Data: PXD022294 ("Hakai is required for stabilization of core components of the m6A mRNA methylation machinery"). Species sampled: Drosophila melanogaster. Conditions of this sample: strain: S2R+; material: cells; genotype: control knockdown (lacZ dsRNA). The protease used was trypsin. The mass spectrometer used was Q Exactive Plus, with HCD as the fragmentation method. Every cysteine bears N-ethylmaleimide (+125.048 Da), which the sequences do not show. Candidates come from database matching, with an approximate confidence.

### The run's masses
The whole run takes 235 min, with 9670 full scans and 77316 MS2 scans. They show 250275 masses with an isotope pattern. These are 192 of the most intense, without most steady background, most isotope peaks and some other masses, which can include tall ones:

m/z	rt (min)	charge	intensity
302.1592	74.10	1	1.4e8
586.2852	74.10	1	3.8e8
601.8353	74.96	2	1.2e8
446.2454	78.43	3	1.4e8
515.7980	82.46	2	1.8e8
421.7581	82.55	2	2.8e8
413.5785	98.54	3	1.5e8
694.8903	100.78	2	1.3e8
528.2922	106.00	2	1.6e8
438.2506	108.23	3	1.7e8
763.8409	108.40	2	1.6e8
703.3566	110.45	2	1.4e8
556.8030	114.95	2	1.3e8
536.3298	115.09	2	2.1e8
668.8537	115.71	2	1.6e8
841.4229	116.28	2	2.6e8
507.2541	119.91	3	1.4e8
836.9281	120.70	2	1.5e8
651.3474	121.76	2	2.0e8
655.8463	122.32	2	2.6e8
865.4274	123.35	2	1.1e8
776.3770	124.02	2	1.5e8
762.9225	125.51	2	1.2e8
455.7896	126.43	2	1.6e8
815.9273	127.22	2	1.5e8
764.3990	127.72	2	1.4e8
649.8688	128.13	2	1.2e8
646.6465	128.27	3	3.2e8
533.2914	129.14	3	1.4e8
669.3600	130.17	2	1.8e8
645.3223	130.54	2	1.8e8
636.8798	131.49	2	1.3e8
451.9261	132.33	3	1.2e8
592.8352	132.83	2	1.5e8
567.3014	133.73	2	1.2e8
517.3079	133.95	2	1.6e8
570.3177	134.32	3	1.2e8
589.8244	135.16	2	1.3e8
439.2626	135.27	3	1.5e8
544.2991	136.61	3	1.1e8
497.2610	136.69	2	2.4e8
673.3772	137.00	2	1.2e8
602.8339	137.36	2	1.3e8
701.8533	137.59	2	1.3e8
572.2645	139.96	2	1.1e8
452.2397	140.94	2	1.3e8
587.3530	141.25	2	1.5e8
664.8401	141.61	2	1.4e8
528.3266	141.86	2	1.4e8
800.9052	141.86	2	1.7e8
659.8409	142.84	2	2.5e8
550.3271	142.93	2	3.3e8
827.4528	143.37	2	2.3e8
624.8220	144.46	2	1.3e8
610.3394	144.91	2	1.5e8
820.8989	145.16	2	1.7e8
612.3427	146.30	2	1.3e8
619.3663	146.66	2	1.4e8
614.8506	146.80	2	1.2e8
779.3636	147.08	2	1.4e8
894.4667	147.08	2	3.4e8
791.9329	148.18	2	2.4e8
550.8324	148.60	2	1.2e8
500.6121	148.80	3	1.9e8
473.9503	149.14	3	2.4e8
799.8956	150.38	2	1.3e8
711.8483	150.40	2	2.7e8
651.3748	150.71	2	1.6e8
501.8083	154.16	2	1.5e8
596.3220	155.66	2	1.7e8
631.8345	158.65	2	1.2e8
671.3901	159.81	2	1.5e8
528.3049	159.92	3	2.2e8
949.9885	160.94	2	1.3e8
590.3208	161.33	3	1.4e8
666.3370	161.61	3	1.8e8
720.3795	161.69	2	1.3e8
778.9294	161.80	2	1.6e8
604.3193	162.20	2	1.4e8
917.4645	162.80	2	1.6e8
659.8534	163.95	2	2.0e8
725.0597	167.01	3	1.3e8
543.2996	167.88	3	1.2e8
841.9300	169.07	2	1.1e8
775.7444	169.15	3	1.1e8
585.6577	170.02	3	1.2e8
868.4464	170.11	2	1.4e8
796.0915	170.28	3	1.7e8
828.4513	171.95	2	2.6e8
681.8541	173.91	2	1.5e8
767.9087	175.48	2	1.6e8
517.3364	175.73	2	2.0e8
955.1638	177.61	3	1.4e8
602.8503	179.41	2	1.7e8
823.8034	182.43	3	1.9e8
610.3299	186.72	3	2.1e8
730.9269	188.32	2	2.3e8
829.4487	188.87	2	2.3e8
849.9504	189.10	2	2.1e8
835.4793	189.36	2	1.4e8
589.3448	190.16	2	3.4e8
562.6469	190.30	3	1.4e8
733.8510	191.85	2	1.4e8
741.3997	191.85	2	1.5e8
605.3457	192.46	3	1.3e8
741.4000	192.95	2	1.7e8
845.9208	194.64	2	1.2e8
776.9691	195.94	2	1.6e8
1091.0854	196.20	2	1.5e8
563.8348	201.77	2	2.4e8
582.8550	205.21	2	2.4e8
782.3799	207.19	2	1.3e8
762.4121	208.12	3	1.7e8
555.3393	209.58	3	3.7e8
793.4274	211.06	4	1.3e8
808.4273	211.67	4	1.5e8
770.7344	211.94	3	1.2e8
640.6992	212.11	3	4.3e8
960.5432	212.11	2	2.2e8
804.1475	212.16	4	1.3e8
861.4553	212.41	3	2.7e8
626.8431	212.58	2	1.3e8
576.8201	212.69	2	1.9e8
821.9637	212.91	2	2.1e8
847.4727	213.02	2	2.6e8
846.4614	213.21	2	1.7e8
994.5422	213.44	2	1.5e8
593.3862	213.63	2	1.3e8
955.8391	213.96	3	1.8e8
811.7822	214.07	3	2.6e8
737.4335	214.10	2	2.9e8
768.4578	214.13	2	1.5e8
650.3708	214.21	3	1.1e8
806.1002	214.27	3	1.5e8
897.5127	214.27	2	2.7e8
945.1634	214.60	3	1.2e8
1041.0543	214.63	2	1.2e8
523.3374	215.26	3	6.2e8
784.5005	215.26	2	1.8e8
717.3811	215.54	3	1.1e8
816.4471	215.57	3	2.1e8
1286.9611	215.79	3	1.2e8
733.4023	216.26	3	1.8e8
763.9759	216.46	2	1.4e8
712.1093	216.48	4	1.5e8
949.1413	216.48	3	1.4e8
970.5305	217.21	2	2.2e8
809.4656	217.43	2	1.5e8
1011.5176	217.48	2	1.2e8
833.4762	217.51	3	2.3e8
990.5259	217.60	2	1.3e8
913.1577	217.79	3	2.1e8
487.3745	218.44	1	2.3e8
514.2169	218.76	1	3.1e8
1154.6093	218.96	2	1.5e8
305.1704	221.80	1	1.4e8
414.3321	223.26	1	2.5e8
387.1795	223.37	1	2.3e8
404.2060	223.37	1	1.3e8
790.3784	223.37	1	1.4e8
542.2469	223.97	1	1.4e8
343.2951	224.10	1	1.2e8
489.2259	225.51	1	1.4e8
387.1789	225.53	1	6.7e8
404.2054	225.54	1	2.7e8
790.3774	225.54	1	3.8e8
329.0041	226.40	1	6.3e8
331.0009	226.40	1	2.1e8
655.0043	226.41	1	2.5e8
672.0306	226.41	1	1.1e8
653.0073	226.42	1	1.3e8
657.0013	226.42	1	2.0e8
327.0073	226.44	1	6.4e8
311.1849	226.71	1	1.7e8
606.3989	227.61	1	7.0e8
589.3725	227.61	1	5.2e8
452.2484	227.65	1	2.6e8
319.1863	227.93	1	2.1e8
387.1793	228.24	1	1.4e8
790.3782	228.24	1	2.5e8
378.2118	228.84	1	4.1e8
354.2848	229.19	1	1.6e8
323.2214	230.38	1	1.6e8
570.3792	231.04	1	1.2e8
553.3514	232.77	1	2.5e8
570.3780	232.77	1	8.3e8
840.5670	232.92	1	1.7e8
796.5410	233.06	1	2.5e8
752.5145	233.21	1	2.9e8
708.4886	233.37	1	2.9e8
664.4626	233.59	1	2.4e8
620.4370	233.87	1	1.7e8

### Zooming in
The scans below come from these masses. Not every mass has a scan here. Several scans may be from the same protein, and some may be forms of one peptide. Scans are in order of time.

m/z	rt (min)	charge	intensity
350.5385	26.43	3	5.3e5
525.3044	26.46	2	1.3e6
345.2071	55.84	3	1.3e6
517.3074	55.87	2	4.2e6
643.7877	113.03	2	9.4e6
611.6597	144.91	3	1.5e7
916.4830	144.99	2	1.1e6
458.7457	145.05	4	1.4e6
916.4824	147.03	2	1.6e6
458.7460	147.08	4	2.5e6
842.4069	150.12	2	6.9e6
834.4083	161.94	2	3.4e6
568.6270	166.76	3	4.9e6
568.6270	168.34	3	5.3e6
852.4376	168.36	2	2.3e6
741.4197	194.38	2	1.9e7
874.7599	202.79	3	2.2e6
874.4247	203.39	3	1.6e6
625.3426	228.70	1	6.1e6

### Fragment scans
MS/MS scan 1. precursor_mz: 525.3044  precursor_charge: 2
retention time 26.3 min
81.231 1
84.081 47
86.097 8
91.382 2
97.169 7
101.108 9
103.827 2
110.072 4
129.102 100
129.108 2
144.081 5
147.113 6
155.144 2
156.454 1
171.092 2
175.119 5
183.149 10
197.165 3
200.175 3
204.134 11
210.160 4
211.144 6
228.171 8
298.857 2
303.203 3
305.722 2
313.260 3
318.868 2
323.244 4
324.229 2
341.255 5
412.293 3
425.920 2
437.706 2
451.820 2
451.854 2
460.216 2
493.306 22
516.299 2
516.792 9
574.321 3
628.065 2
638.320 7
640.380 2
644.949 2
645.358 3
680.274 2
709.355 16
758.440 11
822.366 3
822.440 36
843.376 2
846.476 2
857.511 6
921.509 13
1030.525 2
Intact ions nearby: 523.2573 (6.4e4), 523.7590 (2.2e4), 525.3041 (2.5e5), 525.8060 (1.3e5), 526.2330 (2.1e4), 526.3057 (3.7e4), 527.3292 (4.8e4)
Matched peaks: 147.113: y1 | 204.134: y2 | 303.203: y3 | 638.320: y6 | 709.355: y7 | 822.440: y8 | 921.509: y9 | 228.171: b2 | 341.255: b3 | 412.293: b4 | 846.476: b8 | 129.102: y1-H2O | 574.321: y6-CH4SO | 645.358: y7-CH4SO | 758.440: y8-CH4SO | 857.511: y9-CH4SO | 210.160: b2-H2O | 211.144: b2-NH3 | 323.244: b3-H2O | 324.229: b3-NH3 | 101.108: a1 | 200.175: a2 | 313.260: a3 | 493.306: p-CH4SO 2+ | 516.299: p-H2O 2+ | 516.792: p-NH3 2+ | 84.081: K-NH3 immonium | 86.097: L/I immonium
Proposed sequence: KVIASM[Oxidation]TVGK - 99%
Protein: AP complex subunit beta (AP-1-2beta, Q24253)

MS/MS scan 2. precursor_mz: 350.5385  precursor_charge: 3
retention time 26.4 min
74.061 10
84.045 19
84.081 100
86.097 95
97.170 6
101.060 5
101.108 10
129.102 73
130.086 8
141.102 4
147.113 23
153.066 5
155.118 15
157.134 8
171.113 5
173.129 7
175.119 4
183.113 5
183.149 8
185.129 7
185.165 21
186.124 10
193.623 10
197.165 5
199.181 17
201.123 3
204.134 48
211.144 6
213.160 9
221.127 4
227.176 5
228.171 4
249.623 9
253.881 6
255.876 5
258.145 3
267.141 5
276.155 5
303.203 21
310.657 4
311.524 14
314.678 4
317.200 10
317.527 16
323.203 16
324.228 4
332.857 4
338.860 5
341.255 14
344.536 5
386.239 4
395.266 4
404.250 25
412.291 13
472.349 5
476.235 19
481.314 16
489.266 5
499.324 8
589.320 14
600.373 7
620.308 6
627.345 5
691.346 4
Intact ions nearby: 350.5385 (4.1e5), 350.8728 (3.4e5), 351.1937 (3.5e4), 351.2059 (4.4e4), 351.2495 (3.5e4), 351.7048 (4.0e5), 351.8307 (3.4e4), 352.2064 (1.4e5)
Same neutral mass as scan 1, at another charge and at about the same time. Shared peaks include that scan's b2, b3, b4, y1, y2 and y3.
Matched peaks: 147.113: y1 | 74.061: y1 2+ | 204.134: y2 | 303.203: y3 | 404.250: y4 | 228.171: b2 | 341.255: b3 | 412.291: b4 | 499.324: b5 | 129.102: y1-H2O | 130.086: y1-NH3 | 186.124: y2-H2O | 386.239: y4-H2O | 193.623: y4-H2O 2+ | 267.141: y5-H2O 2+ | 620.308: y6-H2O | 310.657: y6-H2O 2+ | 691.346: y7-H2O | 211.144: b2-NH3 | 324.228: b3-NH3 | 395.266: b4-NH3 | 481.314: b5-H2O | 314.678: b6-H2O 2+ | 101.108: a1 | 344.536: p-H2O 3+ | 157.134: internal IA-CO | 173.129: internal TV-CO | 183.113: internal TV-H2O | 185.129: internal IA | 185.165: internal VI-CO | 201.123: internal TV | 213.160: internal VI | 258.145: internal TVG | 84.081: K-NH3 immonium | 86.097: L/I immonium
Proposed sequence: KVIASM[Oxidation]TVGK - 99%
Protein: AP complex subunit beta (AP-1-2beta, Q24253)

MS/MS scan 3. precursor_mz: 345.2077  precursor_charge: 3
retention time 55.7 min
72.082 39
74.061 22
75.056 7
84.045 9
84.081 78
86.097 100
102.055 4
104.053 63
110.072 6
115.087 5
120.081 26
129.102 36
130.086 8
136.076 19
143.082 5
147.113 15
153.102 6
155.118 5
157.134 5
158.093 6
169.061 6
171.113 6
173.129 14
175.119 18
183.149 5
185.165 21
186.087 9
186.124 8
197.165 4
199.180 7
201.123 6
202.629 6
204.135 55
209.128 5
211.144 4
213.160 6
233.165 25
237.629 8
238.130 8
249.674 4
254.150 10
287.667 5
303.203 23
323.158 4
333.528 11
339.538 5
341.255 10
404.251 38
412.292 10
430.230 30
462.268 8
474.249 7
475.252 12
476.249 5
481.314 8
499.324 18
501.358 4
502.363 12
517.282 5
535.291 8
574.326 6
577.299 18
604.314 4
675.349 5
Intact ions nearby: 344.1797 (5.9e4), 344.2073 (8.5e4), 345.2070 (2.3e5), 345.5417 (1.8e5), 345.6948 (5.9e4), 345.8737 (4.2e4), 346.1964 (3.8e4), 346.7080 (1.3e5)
Compared with scan 2, this peptide measures about 15.99 Da lighter. Shared peaks include that scan's b3, b4, b5, y1, y1 2+, y2, y3 and y4.
Matched peaks: 147.113: y1 | 74.061: y1 2+ | 204.135: y2 | 303.203: y3 | 404.251: y4 | 202.629: y4 2+ | 535.291: y5 | 341.255: b3 | 412.292: b4 | 499.324: b5 | 129.102: y1-H2O | 130.086: y1-NH3 | 186.124: y2-H2O | 517.282: y5-H2O | 604.314: y6-H2O | 675.349: y7-H2O | 211.144: b2-NH3 | 481.314: b5-H2O | 173.129: internal TV-CO | 185.165: internal VI-CO | 201.123: internal TV | 213.160: internal VI | 72.082: V immonium | 84.081: K-NH3 immonium | 86.097: L/I immonium | 104.053: M immonium
Proposed sequence: KVIASMTVGK - 99%
Protein: AP complex subunit beta (AP-1-2beta, Q24253)

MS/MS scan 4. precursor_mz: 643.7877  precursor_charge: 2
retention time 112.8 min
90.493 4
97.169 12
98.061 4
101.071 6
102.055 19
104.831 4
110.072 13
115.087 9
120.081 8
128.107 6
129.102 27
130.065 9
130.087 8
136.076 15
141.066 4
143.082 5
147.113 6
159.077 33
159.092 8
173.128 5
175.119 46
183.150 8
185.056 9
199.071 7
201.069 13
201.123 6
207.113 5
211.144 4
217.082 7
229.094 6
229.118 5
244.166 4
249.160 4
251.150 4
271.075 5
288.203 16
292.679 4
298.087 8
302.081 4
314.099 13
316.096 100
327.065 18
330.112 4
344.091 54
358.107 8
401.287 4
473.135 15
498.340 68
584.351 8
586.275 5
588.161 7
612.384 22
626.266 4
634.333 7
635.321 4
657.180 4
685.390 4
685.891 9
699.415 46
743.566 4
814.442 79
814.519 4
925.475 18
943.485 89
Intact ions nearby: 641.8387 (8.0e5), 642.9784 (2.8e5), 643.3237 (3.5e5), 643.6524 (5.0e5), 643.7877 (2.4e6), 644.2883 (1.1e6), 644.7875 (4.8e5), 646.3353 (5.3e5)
Matched peaks: 175.119: y1 | 288.203: y2 | 401.287: y3 | 498.340: y4 | 612.384: y5 | 699.415: y6 | 814.442: y7 | 943.485: y8 | 586.275: y9 2+ | 344.091: b2 | 473.135: b3 | 588.161: b4 | 925.475: y8-H2O | 657.180: b5-H2O | 316.096: a2 | 183.150: internal PL-CO | 211.144: internal PL | 330.112: internal CE-CO | 358.107: internal CE | 102.055: E immonium
Proposed sequence: DCEDSNPLIR - 99%
Protein: AP complex subunit beta (AP-1-2beta, Q24253)

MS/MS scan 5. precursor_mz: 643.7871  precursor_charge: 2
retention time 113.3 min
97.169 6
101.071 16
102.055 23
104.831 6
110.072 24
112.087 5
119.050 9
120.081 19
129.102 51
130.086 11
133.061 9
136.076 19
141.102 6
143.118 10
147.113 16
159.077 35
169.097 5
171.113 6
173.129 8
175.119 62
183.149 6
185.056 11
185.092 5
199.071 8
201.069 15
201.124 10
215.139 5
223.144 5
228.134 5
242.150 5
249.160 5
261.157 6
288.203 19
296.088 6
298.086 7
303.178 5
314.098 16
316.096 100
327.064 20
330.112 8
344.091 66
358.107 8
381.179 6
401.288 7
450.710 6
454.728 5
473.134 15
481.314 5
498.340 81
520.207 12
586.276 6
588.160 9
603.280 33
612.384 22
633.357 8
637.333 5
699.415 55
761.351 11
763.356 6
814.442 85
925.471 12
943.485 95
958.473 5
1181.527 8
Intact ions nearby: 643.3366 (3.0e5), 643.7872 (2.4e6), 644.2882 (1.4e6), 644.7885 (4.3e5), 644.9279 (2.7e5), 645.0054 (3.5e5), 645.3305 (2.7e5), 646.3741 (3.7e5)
The same precursor as scan 4 and at about the same time. Shared peaks include that scan's y2, y3, y4, y5, y6, y7, y8 and y9 2+.
Matched peaks: 175.119: y1 | 288.203: y2 | 401.288: y3 | 498.340: y4 | 612.384: y5 | 699.415: y6 | 814.442: y7 | 943.485: y8 | 586.276: y9 2+ | 344.091: b2 | 473.134: b3 | 588.160: b4 | 481.314: y4-NH3 | 925.471: y8-H2O | 316.096: a2 | 330.112: internal CE-CO | 358.107: internal CE | 102.055: E immonium | 112.087: R-NH3 immonium
Proposed sequence: DCEDSNPLIR - 99%
Protein: AP complex subunit beta (AP-1-2beta, Q24253)

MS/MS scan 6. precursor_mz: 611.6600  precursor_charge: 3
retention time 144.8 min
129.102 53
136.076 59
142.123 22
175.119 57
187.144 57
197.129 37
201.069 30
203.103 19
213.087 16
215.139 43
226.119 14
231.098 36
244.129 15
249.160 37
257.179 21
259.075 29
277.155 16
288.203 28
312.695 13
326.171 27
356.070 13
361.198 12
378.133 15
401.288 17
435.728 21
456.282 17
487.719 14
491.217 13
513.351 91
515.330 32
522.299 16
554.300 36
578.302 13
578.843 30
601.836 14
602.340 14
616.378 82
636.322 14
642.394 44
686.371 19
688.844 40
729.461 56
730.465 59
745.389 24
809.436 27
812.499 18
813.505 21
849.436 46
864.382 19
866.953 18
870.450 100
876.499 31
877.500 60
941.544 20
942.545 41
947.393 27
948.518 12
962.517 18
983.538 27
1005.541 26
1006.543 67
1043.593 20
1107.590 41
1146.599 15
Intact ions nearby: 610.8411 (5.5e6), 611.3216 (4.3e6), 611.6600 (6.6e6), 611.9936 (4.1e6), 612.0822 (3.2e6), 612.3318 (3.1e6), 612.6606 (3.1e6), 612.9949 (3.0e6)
Matched peaks: 513.351: y4 | 257.179: y4 2+ | 642.394: y5 | 870.450: y6 | 435.728: y6 2+ | 983.538: y7 | 1146.599: y8 | 688.844: y10 2+ | 745.389: y11 2+ | 809.436: y12 2+ | 866.953: y13 2+ | 578.302: y13 3+ | 456.282: b4 | 686.371: b6 | 849.436: b7 | 962.517: b8 | 129.102: y1-H2O | 312.695: y5-H2O 2+ | 326.171: b3-NH3 | 136.076: Y immonium
Proposed sequence: VDKITEYLCEPLRK picked at isotope +1 - 99%
Protein: AP complex subunit beta (AP-1-2beta, Q24253)

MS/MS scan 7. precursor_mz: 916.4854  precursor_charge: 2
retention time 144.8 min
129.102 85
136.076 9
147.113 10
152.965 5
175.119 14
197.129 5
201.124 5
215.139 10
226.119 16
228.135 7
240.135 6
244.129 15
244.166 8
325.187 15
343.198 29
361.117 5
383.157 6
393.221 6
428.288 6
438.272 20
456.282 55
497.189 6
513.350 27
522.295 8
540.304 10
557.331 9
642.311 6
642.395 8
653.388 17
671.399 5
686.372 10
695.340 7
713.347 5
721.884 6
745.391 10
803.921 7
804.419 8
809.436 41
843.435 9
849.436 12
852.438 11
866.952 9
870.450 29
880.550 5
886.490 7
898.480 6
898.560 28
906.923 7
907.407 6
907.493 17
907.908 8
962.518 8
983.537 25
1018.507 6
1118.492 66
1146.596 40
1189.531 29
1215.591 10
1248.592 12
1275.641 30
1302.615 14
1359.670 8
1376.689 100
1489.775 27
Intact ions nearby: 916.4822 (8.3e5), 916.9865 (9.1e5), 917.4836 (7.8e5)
Matched peaks: 147.113: y1 | 513.350: y4 | 642.395: y5 | 870.450: y6 | 983.537: y7 | 1146.596: y8 | 1275.641: y9 | 1376.689: y10 | 1489.775: y11 | 745.391: y11 2+ | 809.436: y12 2+ | 866.952: y13 2+ | 343.198: b3 | 456.282: b4 | 557.331: b5 | 686.372: b6 | 849.436: b7 | 962.518: b8 | 843.435: b13 2+ | 129.102: y1-H2O | 852.438: y6-H2O | 1359.670: y10-NH3 | 325.187: b3-H2O | 438.272: b4-H2O | 540.304: b5-NH3 | 428.288: a4 | 197.129: internal IT-H2O | 215.139: internal IT | 244.129: internal DK | 136.076: Y immonium
Proposed sequence: VDKITEYLCEPLRK - 99%
Protein: AP complex subunit beta (AP-1-2beta, Q24253)

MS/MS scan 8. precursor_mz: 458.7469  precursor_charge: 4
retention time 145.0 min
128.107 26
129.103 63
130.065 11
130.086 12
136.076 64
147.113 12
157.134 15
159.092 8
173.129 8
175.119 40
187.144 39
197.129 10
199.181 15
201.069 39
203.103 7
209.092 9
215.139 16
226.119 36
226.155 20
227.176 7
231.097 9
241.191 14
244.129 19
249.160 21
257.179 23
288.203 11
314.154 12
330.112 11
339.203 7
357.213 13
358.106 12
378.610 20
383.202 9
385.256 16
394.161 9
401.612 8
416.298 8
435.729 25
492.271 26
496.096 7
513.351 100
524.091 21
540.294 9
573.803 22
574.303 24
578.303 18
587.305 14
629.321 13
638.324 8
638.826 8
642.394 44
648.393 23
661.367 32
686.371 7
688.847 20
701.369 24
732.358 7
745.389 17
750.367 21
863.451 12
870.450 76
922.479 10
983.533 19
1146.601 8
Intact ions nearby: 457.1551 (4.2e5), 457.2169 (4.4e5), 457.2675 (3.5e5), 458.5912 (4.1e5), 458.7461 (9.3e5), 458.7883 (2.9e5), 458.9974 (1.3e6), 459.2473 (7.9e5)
Same neutral mass as scan 7, at another charge and at about the same time. Recurring here: scan 7's b6, y1, y4, y5, y6, y7, y8 and y11 2+.
Matched peaks: 147.113: y1 | 416.298: y3 | 513.351: y4 | 257.179: y4 2+ | 642.394: y5 | 870.450: y6 | 435.729: y6 2+ | 983.533: y7 | 492.271: y7 2+ | 1146.601: y8 | 573.803: y8 2+ | 638.324: y9 2+ | 688.847: y10 2+ | 745.389: y11 2+ | 578.303: y13 3+ | 686.371: b6 | 129.103: y1-H2O | 130.086: y1-NH3 | 629.321: y9-H2O 2+ | 187.144: internal IT-CO | 197.129: internal IT-H2O | 203.103: internal TE-CO | 215.139: internal IT | 231.097: internal TE | 244.129: internal DK | 330.112: internal CE-CO | 357.213: internal DKI | 358.106: internal CE | 394.161: internal TEY | 136.076: Y immonium | 574.303: y8 2+ isotope | 638.826: y9 2+ isotope
Proposed sequence: VDKITEYLCEPLRK - 99%
Protein: AP complex subunit beta (AP-1-2beta, Q24253)

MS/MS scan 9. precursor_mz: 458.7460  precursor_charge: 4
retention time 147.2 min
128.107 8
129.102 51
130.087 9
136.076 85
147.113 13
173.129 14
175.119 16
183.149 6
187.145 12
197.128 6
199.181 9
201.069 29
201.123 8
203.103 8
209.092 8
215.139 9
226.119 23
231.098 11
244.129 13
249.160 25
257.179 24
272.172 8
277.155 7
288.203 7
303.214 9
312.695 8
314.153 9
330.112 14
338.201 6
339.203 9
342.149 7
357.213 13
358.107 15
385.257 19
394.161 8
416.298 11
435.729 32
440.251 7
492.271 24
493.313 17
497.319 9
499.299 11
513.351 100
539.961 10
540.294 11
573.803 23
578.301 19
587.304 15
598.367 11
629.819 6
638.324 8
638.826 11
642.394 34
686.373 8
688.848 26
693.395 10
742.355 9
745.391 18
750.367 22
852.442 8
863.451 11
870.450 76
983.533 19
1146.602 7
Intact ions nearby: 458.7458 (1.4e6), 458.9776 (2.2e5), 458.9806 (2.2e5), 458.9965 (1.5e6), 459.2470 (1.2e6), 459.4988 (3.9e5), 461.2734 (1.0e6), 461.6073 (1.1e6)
Same neutral mass as scan 7, at another charge, but 2 min later. Shared peaks include scan 7's b6, y1, y4, y5, y6, y7, y8 and y11 2+.
Matched peaks: 147.113: y1 | 303.214: y2 | 416.298: y3 | 513.351: y4 | 257.179: y4 2+ | 642.394: y5 | 870.450: y6 | 435.729: y6 2+ | 983.533: y7 | 492.271: y7 2+ | 1146.602: y8 | 573.803: y8 2+ | 638.324: y9 2+ | 688.848: y10 2+ | 745.391: y11 2+ | 539.961: y12 3+ | 578.301: y13 3+ | 686.373: b6 | 129.102: y1-H2O | 130.087: y1-NH3 | 312.695: y5-H2O 2+ | 852.442: y6-H2O | 187.145: internal IT-CO | 197.128: internal IT-H2O | 203.103: internal TE-CO | 215.139: internal IT | 231.098: internal TE | 244.129: internal DK | 249.160: internal YL-CO | 277.155: internal YL | 314.153: internal LC-CO | 330.112: internal CE-CO | 342.149: internal LC | 357.213: internal DKI | 358.107: internal CE | 394.161: internal TEY | 136.076: Y immonium | 540.294: y12 3+ isotope | 638.826: y9 2+ isotope
Proposed sequence: VDKITEYLCEPLRK - 99%
Protein: AP complex subunit beta (AP-1-2beta, Q24253)

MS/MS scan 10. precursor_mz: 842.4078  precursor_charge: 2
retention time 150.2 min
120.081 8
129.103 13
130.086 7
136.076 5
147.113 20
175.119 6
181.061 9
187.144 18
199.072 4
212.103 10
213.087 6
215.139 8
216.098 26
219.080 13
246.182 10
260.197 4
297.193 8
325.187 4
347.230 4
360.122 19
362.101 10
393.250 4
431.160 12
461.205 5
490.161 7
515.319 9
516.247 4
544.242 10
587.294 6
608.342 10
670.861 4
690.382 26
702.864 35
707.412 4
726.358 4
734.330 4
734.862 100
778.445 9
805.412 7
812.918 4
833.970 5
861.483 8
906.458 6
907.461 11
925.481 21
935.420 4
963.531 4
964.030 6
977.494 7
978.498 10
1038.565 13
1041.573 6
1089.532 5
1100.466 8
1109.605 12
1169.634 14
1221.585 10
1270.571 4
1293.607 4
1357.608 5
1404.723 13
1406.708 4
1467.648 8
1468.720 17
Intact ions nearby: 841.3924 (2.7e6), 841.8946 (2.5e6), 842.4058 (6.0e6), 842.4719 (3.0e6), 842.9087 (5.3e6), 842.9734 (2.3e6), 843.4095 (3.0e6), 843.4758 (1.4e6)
Matched peaks: 147.113: y1 | 246.182: y2 | 393.250: y3 | 608.342: y5 | 707.412: y6 | 778.445: y7 | 925.481: y8 | 1038.565: y9 | 1109.605: y10 | 1468.720: y13 | 734.862: y13 2+ | 216.098: b2 | 129.103: y1-H2O | 130.086: y1-NH3 | 690.382: y6-NH3 | 861.483: y8-CH4SO | 1404.723: y13-CH4SO | 702.864: y13-CH4SO 2+ | 199.072: b2-NH3 | 213.087: internal PD | 219.080: internal M[Oxidation]A | 360.122: internal PDM[Oxidation] | 431.160: internal PDM[Oxidation]A | 544.242: internal PDM[Oxidation]AI | 120.081: F immonium
Proposed sequence: SQPDM[Oxidation]AIM[Oxidation]AVNTFVK - 99%
Protein: AP complex subunit beta (AP-1-2beta, Q24253)

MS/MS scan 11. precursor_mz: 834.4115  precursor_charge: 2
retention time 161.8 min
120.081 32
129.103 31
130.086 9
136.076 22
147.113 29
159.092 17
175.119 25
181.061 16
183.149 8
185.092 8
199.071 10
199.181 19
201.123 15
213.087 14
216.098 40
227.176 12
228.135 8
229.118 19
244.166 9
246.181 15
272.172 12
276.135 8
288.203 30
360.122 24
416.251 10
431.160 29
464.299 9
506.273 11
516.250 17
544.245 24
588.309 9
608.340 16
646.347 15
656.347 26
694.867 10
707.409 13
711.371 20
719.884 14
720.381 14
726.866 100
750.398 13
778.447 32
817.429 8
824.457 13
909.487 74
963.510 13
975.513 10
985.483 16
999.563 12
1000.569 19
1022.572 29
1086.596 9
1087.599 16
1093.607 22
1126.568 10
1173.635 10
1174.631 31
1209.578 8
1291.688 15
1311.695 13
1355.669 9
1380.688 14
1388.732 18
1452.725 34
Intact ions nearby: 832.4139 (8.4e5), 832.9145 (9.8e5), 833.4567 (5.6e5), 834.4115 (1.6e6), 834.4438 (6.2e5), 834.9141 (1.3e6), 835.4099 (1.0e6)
Compared with scan 10, this peptide measures about 15.99 Da lighter. The peaks in common include scan 10's b2, y1, y2, y5, y6 and y7. Moved by the same mass, divided by the ion's charge: scan 10's y8 to 909.487, y9 to 1022.572, y10 to 1093.607, y13 to 1452.725, y13 2+ to 726.866.
Matched peaks: 147.113: y1 | 246.181: y2 | 608.340: y5 | 707.409: y6 | 778.447: y7 | 909.487: y8 | 1022.572: y9 | 1093.607: y10 | 1355.669: y12 | 1452.725: y13 | 726.866: y13 2+ | 216.098: b2 | 129.103: y1-H2O | 130.086: y1-NH3 | 1388.732: y13-CH4SO | 694.867: y13-CH4SO 2+ | 199.071: b2-NH3 | 360.122: internal PDM[Oxidation] | 431.160: internal PDM[Oxidation]A | 544.245: internal PDM[Oxidation]AI | 120.081: F immonium
Proposed sequence: SQPDM[Oxidation]AIMAVNTFVK - 99%
Protein: AP complex subunit beta (AP-1-2beta, Q24253)

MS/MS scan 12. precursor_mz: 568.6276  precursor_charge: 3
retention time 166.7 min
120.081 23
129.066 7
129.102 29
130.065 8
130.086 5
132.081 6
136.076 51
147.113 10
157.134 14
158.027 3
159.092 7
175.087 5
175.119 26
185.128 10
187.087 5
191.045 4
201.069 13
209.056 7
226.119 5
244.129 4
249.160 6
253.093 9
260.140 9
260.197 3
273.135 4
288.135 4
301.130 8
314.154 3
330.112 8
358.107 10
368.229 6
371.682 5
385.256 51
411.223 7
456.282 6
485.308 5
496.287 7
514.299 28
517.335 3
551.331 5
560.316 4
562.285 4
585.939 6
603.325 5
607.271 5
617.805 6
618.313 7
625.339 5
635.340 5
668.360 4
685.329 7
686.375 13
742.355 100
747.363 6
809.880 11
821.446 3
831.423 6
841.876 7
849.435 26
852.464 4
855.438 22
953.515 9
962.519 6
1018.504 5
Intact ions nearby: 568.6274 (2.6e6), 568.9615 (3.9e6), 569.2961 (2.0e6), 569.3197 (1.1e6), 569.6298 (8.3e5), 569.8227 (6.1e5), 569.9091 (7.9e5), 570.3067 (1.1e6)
Compared with scan 9, the neutral mass is about 128.09 Da lighter. The peaks in common include that scan's b6. Moved by the same mass, divided by the ion's charge: that scan's y2 to 175.119 (y1 here), y4 to 385.256 (y3 here), y5 to 514.299 (y4 here), y6 to 742.355 (y5 here), y6 2+ to 371.682 (y5 2+ here).
Matched peaks: 175.119: y1 | 385.256: y3 | 514.299: y4 | 742.355: y5 | 371.682: y5 2+ | 855.438: y6 | 1018.504: y7 | 456.282: b4 | 686.375: b6 | 849.435: b7 | 962.519: b8 | 368.229: y3-NH3 | 496.287: y4-H2O | 668.360: b6-H2O | 831.423: b7-H2O | 821.446: a7 | 244.129: internal DK | 330.112: internal CE-CO | 358.107: internal CE | 136.076: Y immonium
Proposed sequence: VDKITEYLCEPLR - 99%
Protein: AP complex subunit beta (AP-1-2beta, Q24253)

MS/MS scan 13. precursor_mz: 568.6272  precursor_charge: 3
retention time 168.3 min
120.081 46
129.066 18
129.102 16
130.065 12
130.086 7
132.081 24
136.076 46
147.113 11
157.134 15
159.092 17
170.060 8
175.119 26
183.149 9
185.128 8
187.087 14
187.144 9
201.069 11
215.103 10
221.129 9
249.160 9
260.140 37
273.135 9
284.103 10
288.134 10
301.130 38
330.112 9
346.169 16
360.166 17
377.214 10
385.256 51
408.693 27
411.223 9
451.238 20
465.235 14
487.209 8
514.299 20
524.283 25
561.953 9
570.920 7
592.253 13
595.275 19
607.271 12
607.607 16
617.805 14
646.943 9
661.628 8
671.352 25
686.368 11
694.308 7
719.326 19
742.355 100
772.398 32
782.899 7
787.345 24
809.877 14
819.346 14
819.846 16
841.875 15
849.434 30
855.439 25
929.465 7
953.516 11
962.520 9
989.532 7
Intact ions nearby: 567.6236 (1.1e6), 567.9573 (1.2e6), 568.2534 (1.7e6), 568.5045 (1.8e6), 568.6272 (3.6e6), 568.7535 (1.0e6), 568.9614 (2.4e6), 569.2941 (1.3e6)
The same precursor as scan 12, but 2 min later. The peaks in common include that scan's b6, b7, b8, y1, y3, y4, y5 and y6.
Matched peaks: 175.119: y1 | 385.256: y3 | 514.299: y4 | 742.355: y5 | 855.439: y6 | 215.103: b2 | 686.368: b6 | 849.434: b7 | 962.520: b8 | 136.076: Y immonium
Proposed sequence: VDKITEYLCEPLR - 99%
Protein: AP complex subunit beta (AP-1-2beta, Q24253)
Another precursor seems to contribute: HDRFYPLTFFTTR (3+), giving 377.214: y3 | 524.283: y4 | 671.352: y5 | 719.326: b5 | 772.398: y6 | 929.465: b7

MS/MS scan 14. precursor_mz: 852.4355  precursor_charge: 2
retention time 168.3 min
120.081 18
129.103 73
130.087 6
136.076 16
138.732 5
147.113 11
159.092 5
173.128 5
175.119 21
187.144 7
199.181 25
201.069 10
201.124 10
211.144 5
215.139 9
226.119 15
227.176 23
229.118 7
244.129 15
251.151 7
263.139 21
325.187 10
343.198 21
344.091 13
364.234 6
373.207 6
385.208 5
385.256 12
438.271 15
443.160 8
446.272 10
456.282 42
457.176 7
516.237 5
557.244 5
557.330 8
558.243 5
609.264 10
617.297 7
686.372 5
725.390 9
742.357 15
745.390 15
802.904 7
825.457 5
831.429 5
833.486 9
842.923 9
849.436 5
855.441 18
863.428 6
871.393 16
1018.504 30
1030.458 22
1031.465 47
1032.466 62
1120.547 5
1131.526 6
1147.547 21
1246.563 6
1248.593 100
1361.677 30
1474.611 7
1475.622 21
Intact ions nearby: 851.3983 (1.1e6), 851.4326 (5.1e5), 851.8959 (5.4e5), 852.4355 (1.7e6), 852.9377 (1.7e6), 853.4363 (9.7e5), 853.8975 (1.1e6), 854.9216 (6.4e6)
Same neutral mass as scan 13, at another charge and at about the same time. Recurring here: scan 13's b6, b7, y1, y3, y5 and y6.
Matched peaks: 175.119: y1 | 385.256: y3 | 742.357: y5 | 855.441: y6 | 1018.504: y7 | 1147.547: y8 | 1248.593: y9 | 1361.677: y10 | 745.390: y11 2+ | 802.904: y12 2+ | 343.198: b3 | 456.282: b4 | 557.330: b5 | 686.372: b6 | 849.436: b7 | 325.187: b3-H2O | 438.271: b4-H2O | 831.429: b7-H2O | 136.076: Y immonium
Proposed sequence: VDKITEYLCEPLR - 99%
Protein: AP complex subunit beta (AP-1-2beta, Q24253)

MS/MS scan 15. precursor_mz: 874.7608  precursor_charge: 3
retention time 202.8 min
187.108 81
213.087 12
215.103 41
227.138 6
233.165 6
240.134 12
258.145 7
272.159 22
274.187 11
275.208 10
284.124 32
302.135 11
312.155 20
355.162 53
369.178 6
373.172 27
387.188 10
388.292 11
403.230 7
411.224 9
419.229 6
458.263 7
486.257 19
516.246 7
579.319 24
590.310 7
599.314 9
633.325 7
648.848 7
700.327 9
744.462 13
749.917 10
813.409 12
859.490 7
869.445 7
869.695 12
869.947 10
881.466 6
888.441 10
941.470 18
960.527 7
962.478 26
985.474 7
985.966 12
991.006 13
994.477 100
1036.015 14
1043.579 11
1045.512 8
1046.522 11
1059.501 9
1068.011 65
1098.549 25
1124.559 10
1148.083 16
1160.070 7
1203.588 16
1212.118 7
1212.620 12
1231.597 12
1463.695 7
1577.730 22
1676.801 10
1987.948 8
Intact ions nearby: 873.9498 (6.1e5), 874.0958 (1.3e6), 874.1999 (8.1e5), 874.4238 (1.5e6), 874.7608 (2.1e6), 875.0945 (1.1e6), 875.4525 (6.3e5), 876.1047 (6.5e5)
Matched peaks: 275.208: y2 | 388.292: y3 | 744.462: y6 | 859.490: y7 | 1463.695: y11 | 1577.730: y12 | 1676.801: y13 | 888.441: y14 2+ | 1987.948: y16 | 994.477: y16 2+ | 1068.011: y17 2+ | 1124.559: y18 2+ | 1160.070: y19 2+ | 1203.588: y20 2+ | 215.103: b2 | 302.135: b3 | 373.172: b4 | 486.257: b5 | 633.325: b6 | 962.478: y16-CH4SO 2+ | 985.474: y16-H2O 2+ | 985.966: y16-NH3 2+ | 1036.015: y17-CH4SO 2+ | 1059.501: y17-NH3 2+ | 284.124: b3-H2O | 355.162: b4-H2O | 187.108: a2 | 458.263: a5 | 213.087: internal PD | 240.134: internal VSA-H2O | 258.145: internal VSA | 272.159: internal SAL | 312.155: internal PDV | 411.224: internal PDVV | 419.229: internal SALF
Proposed sequence: DVSALFPDVVNCM[Oxidation]QTDNLELKK picked at isotope +2 - 99%
Protein: AP complex subunit beta (AP-1-2beta, Q24253)

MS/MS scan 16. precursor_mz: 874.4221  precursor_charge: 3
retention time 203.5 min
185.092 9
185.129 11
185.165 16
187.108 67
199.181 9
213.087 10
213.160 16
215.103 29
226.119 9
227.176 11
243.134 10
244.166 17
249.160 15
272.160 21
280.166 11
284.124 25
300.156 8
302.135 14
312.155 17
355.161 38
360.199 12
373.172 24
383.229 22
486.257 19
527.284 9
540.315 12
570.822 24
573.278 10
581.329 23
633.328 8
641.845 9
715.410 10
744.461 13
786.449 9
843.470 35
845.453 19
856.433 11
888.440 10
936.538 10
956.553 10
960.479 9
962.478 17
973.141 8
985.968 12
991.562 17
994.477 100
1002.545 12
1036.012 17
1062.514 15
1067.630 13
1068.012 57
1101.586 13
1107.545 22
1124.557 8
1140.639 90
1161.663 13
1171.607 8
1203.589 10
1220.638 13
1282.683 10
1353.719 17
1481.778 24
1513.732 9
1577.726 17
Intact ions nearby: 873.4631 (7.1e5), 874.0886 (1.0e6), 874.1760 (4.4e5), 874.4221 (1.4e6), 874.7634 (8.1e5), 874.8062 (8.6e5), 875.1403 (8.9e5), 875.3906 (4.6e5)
Matched peaks: 744.461: y6 | 1577.726: y12 | 888.440: y14 2+ | 994.477: y16 2+ | 1068.012: y17 2+ | 1124.557: y18 2+ | 1203.589: y20 2+ | 215.103: b2 | 302.135: b3 | 373.172: b4 | 486.257: b5 | 633.328: b6 | 1513.732: y12-CH4SO | 856.433: y14-CH4SO 2+ | 962.478: y16-CH4SO 2+ | 985.968: y16-NH3 2+ | 1036.012: y17-CH4SO 2+ | 284.124: b3-H2O | 355.161: b4-H2O | 187.108: a2 | 272.160: internal SAL | 312.155: internal PDV
Proposed sequence: DVSALFPDVVNCM[Oxidation]QTDNLELKK picked at isotope +1 - 90%
Protein: AP complex subunit beta (AP-1-2beta, Q24253)

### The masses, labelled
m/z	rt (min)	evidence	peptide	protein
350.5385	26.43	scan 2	KVIASM[Oxidation]TVGK	AP-1-2beta
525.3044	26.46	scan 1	KVIASM[Oxidation]TVGK	AP-1-2beta
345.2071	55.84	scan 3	KVIASMTVGK	AP-1-2beta
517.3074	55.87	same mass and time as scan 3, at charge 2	KVIASMTVGK	AP-1-2beta
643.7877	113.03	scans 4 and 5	DCEDSNPLIR	AP-1-2beta
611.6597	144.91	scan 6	VDKITEYLCEPLRK picked at isotope +1	AP-1-2beta
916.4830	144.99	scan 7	VDKITEYLCEPLRK	AP-1-2beta
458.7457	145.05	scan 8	VDKITEYLCEPLRK	AP-1-2beta
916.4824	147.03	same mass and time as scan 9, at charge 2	VDKITEYLCEPLRK	AP-1-2beta
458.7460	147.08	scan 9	VDKITEYLCEPLRK	AP-1-2beta
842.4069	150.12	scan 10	SQPDM[Oxidation]AIM[Oxidation]AVNTFVK	AP-1-2beta
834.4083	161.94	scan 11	SQPDM[Oxidation]AIMAVNTFVK	AP-1-2beta
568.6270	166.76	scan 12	VDKITEYLCEPLR	AP-1-2beta
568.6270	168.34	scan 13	VDKITEYLCEPLR	AP-1-2beta
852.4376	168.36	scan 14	VDKITEYLCEPLR	AP-1-2beta
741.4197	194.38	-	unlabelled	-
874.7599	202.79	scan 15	DVSALFPDVVNCM[Oxidation]QTDNLELKK picked at isotope +2	AP-1-2beta
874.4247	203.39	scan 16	DVSALFPDVVNCM[Oxidation]QTDNLELKK picked at isotope +1	AP-1-2beta
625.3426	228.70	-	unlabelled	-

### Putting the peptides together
- Scans 1, 2, 3, 4, 5, 6, 7, 8, 9, 10, 11, 12, 13, 14, 15 and 16: 6 peptides of AP complex subunit beta (AP-1-2beta, Q24253). These scans cover residues 36-67, 79-103 and 115-128 of its 921 residues.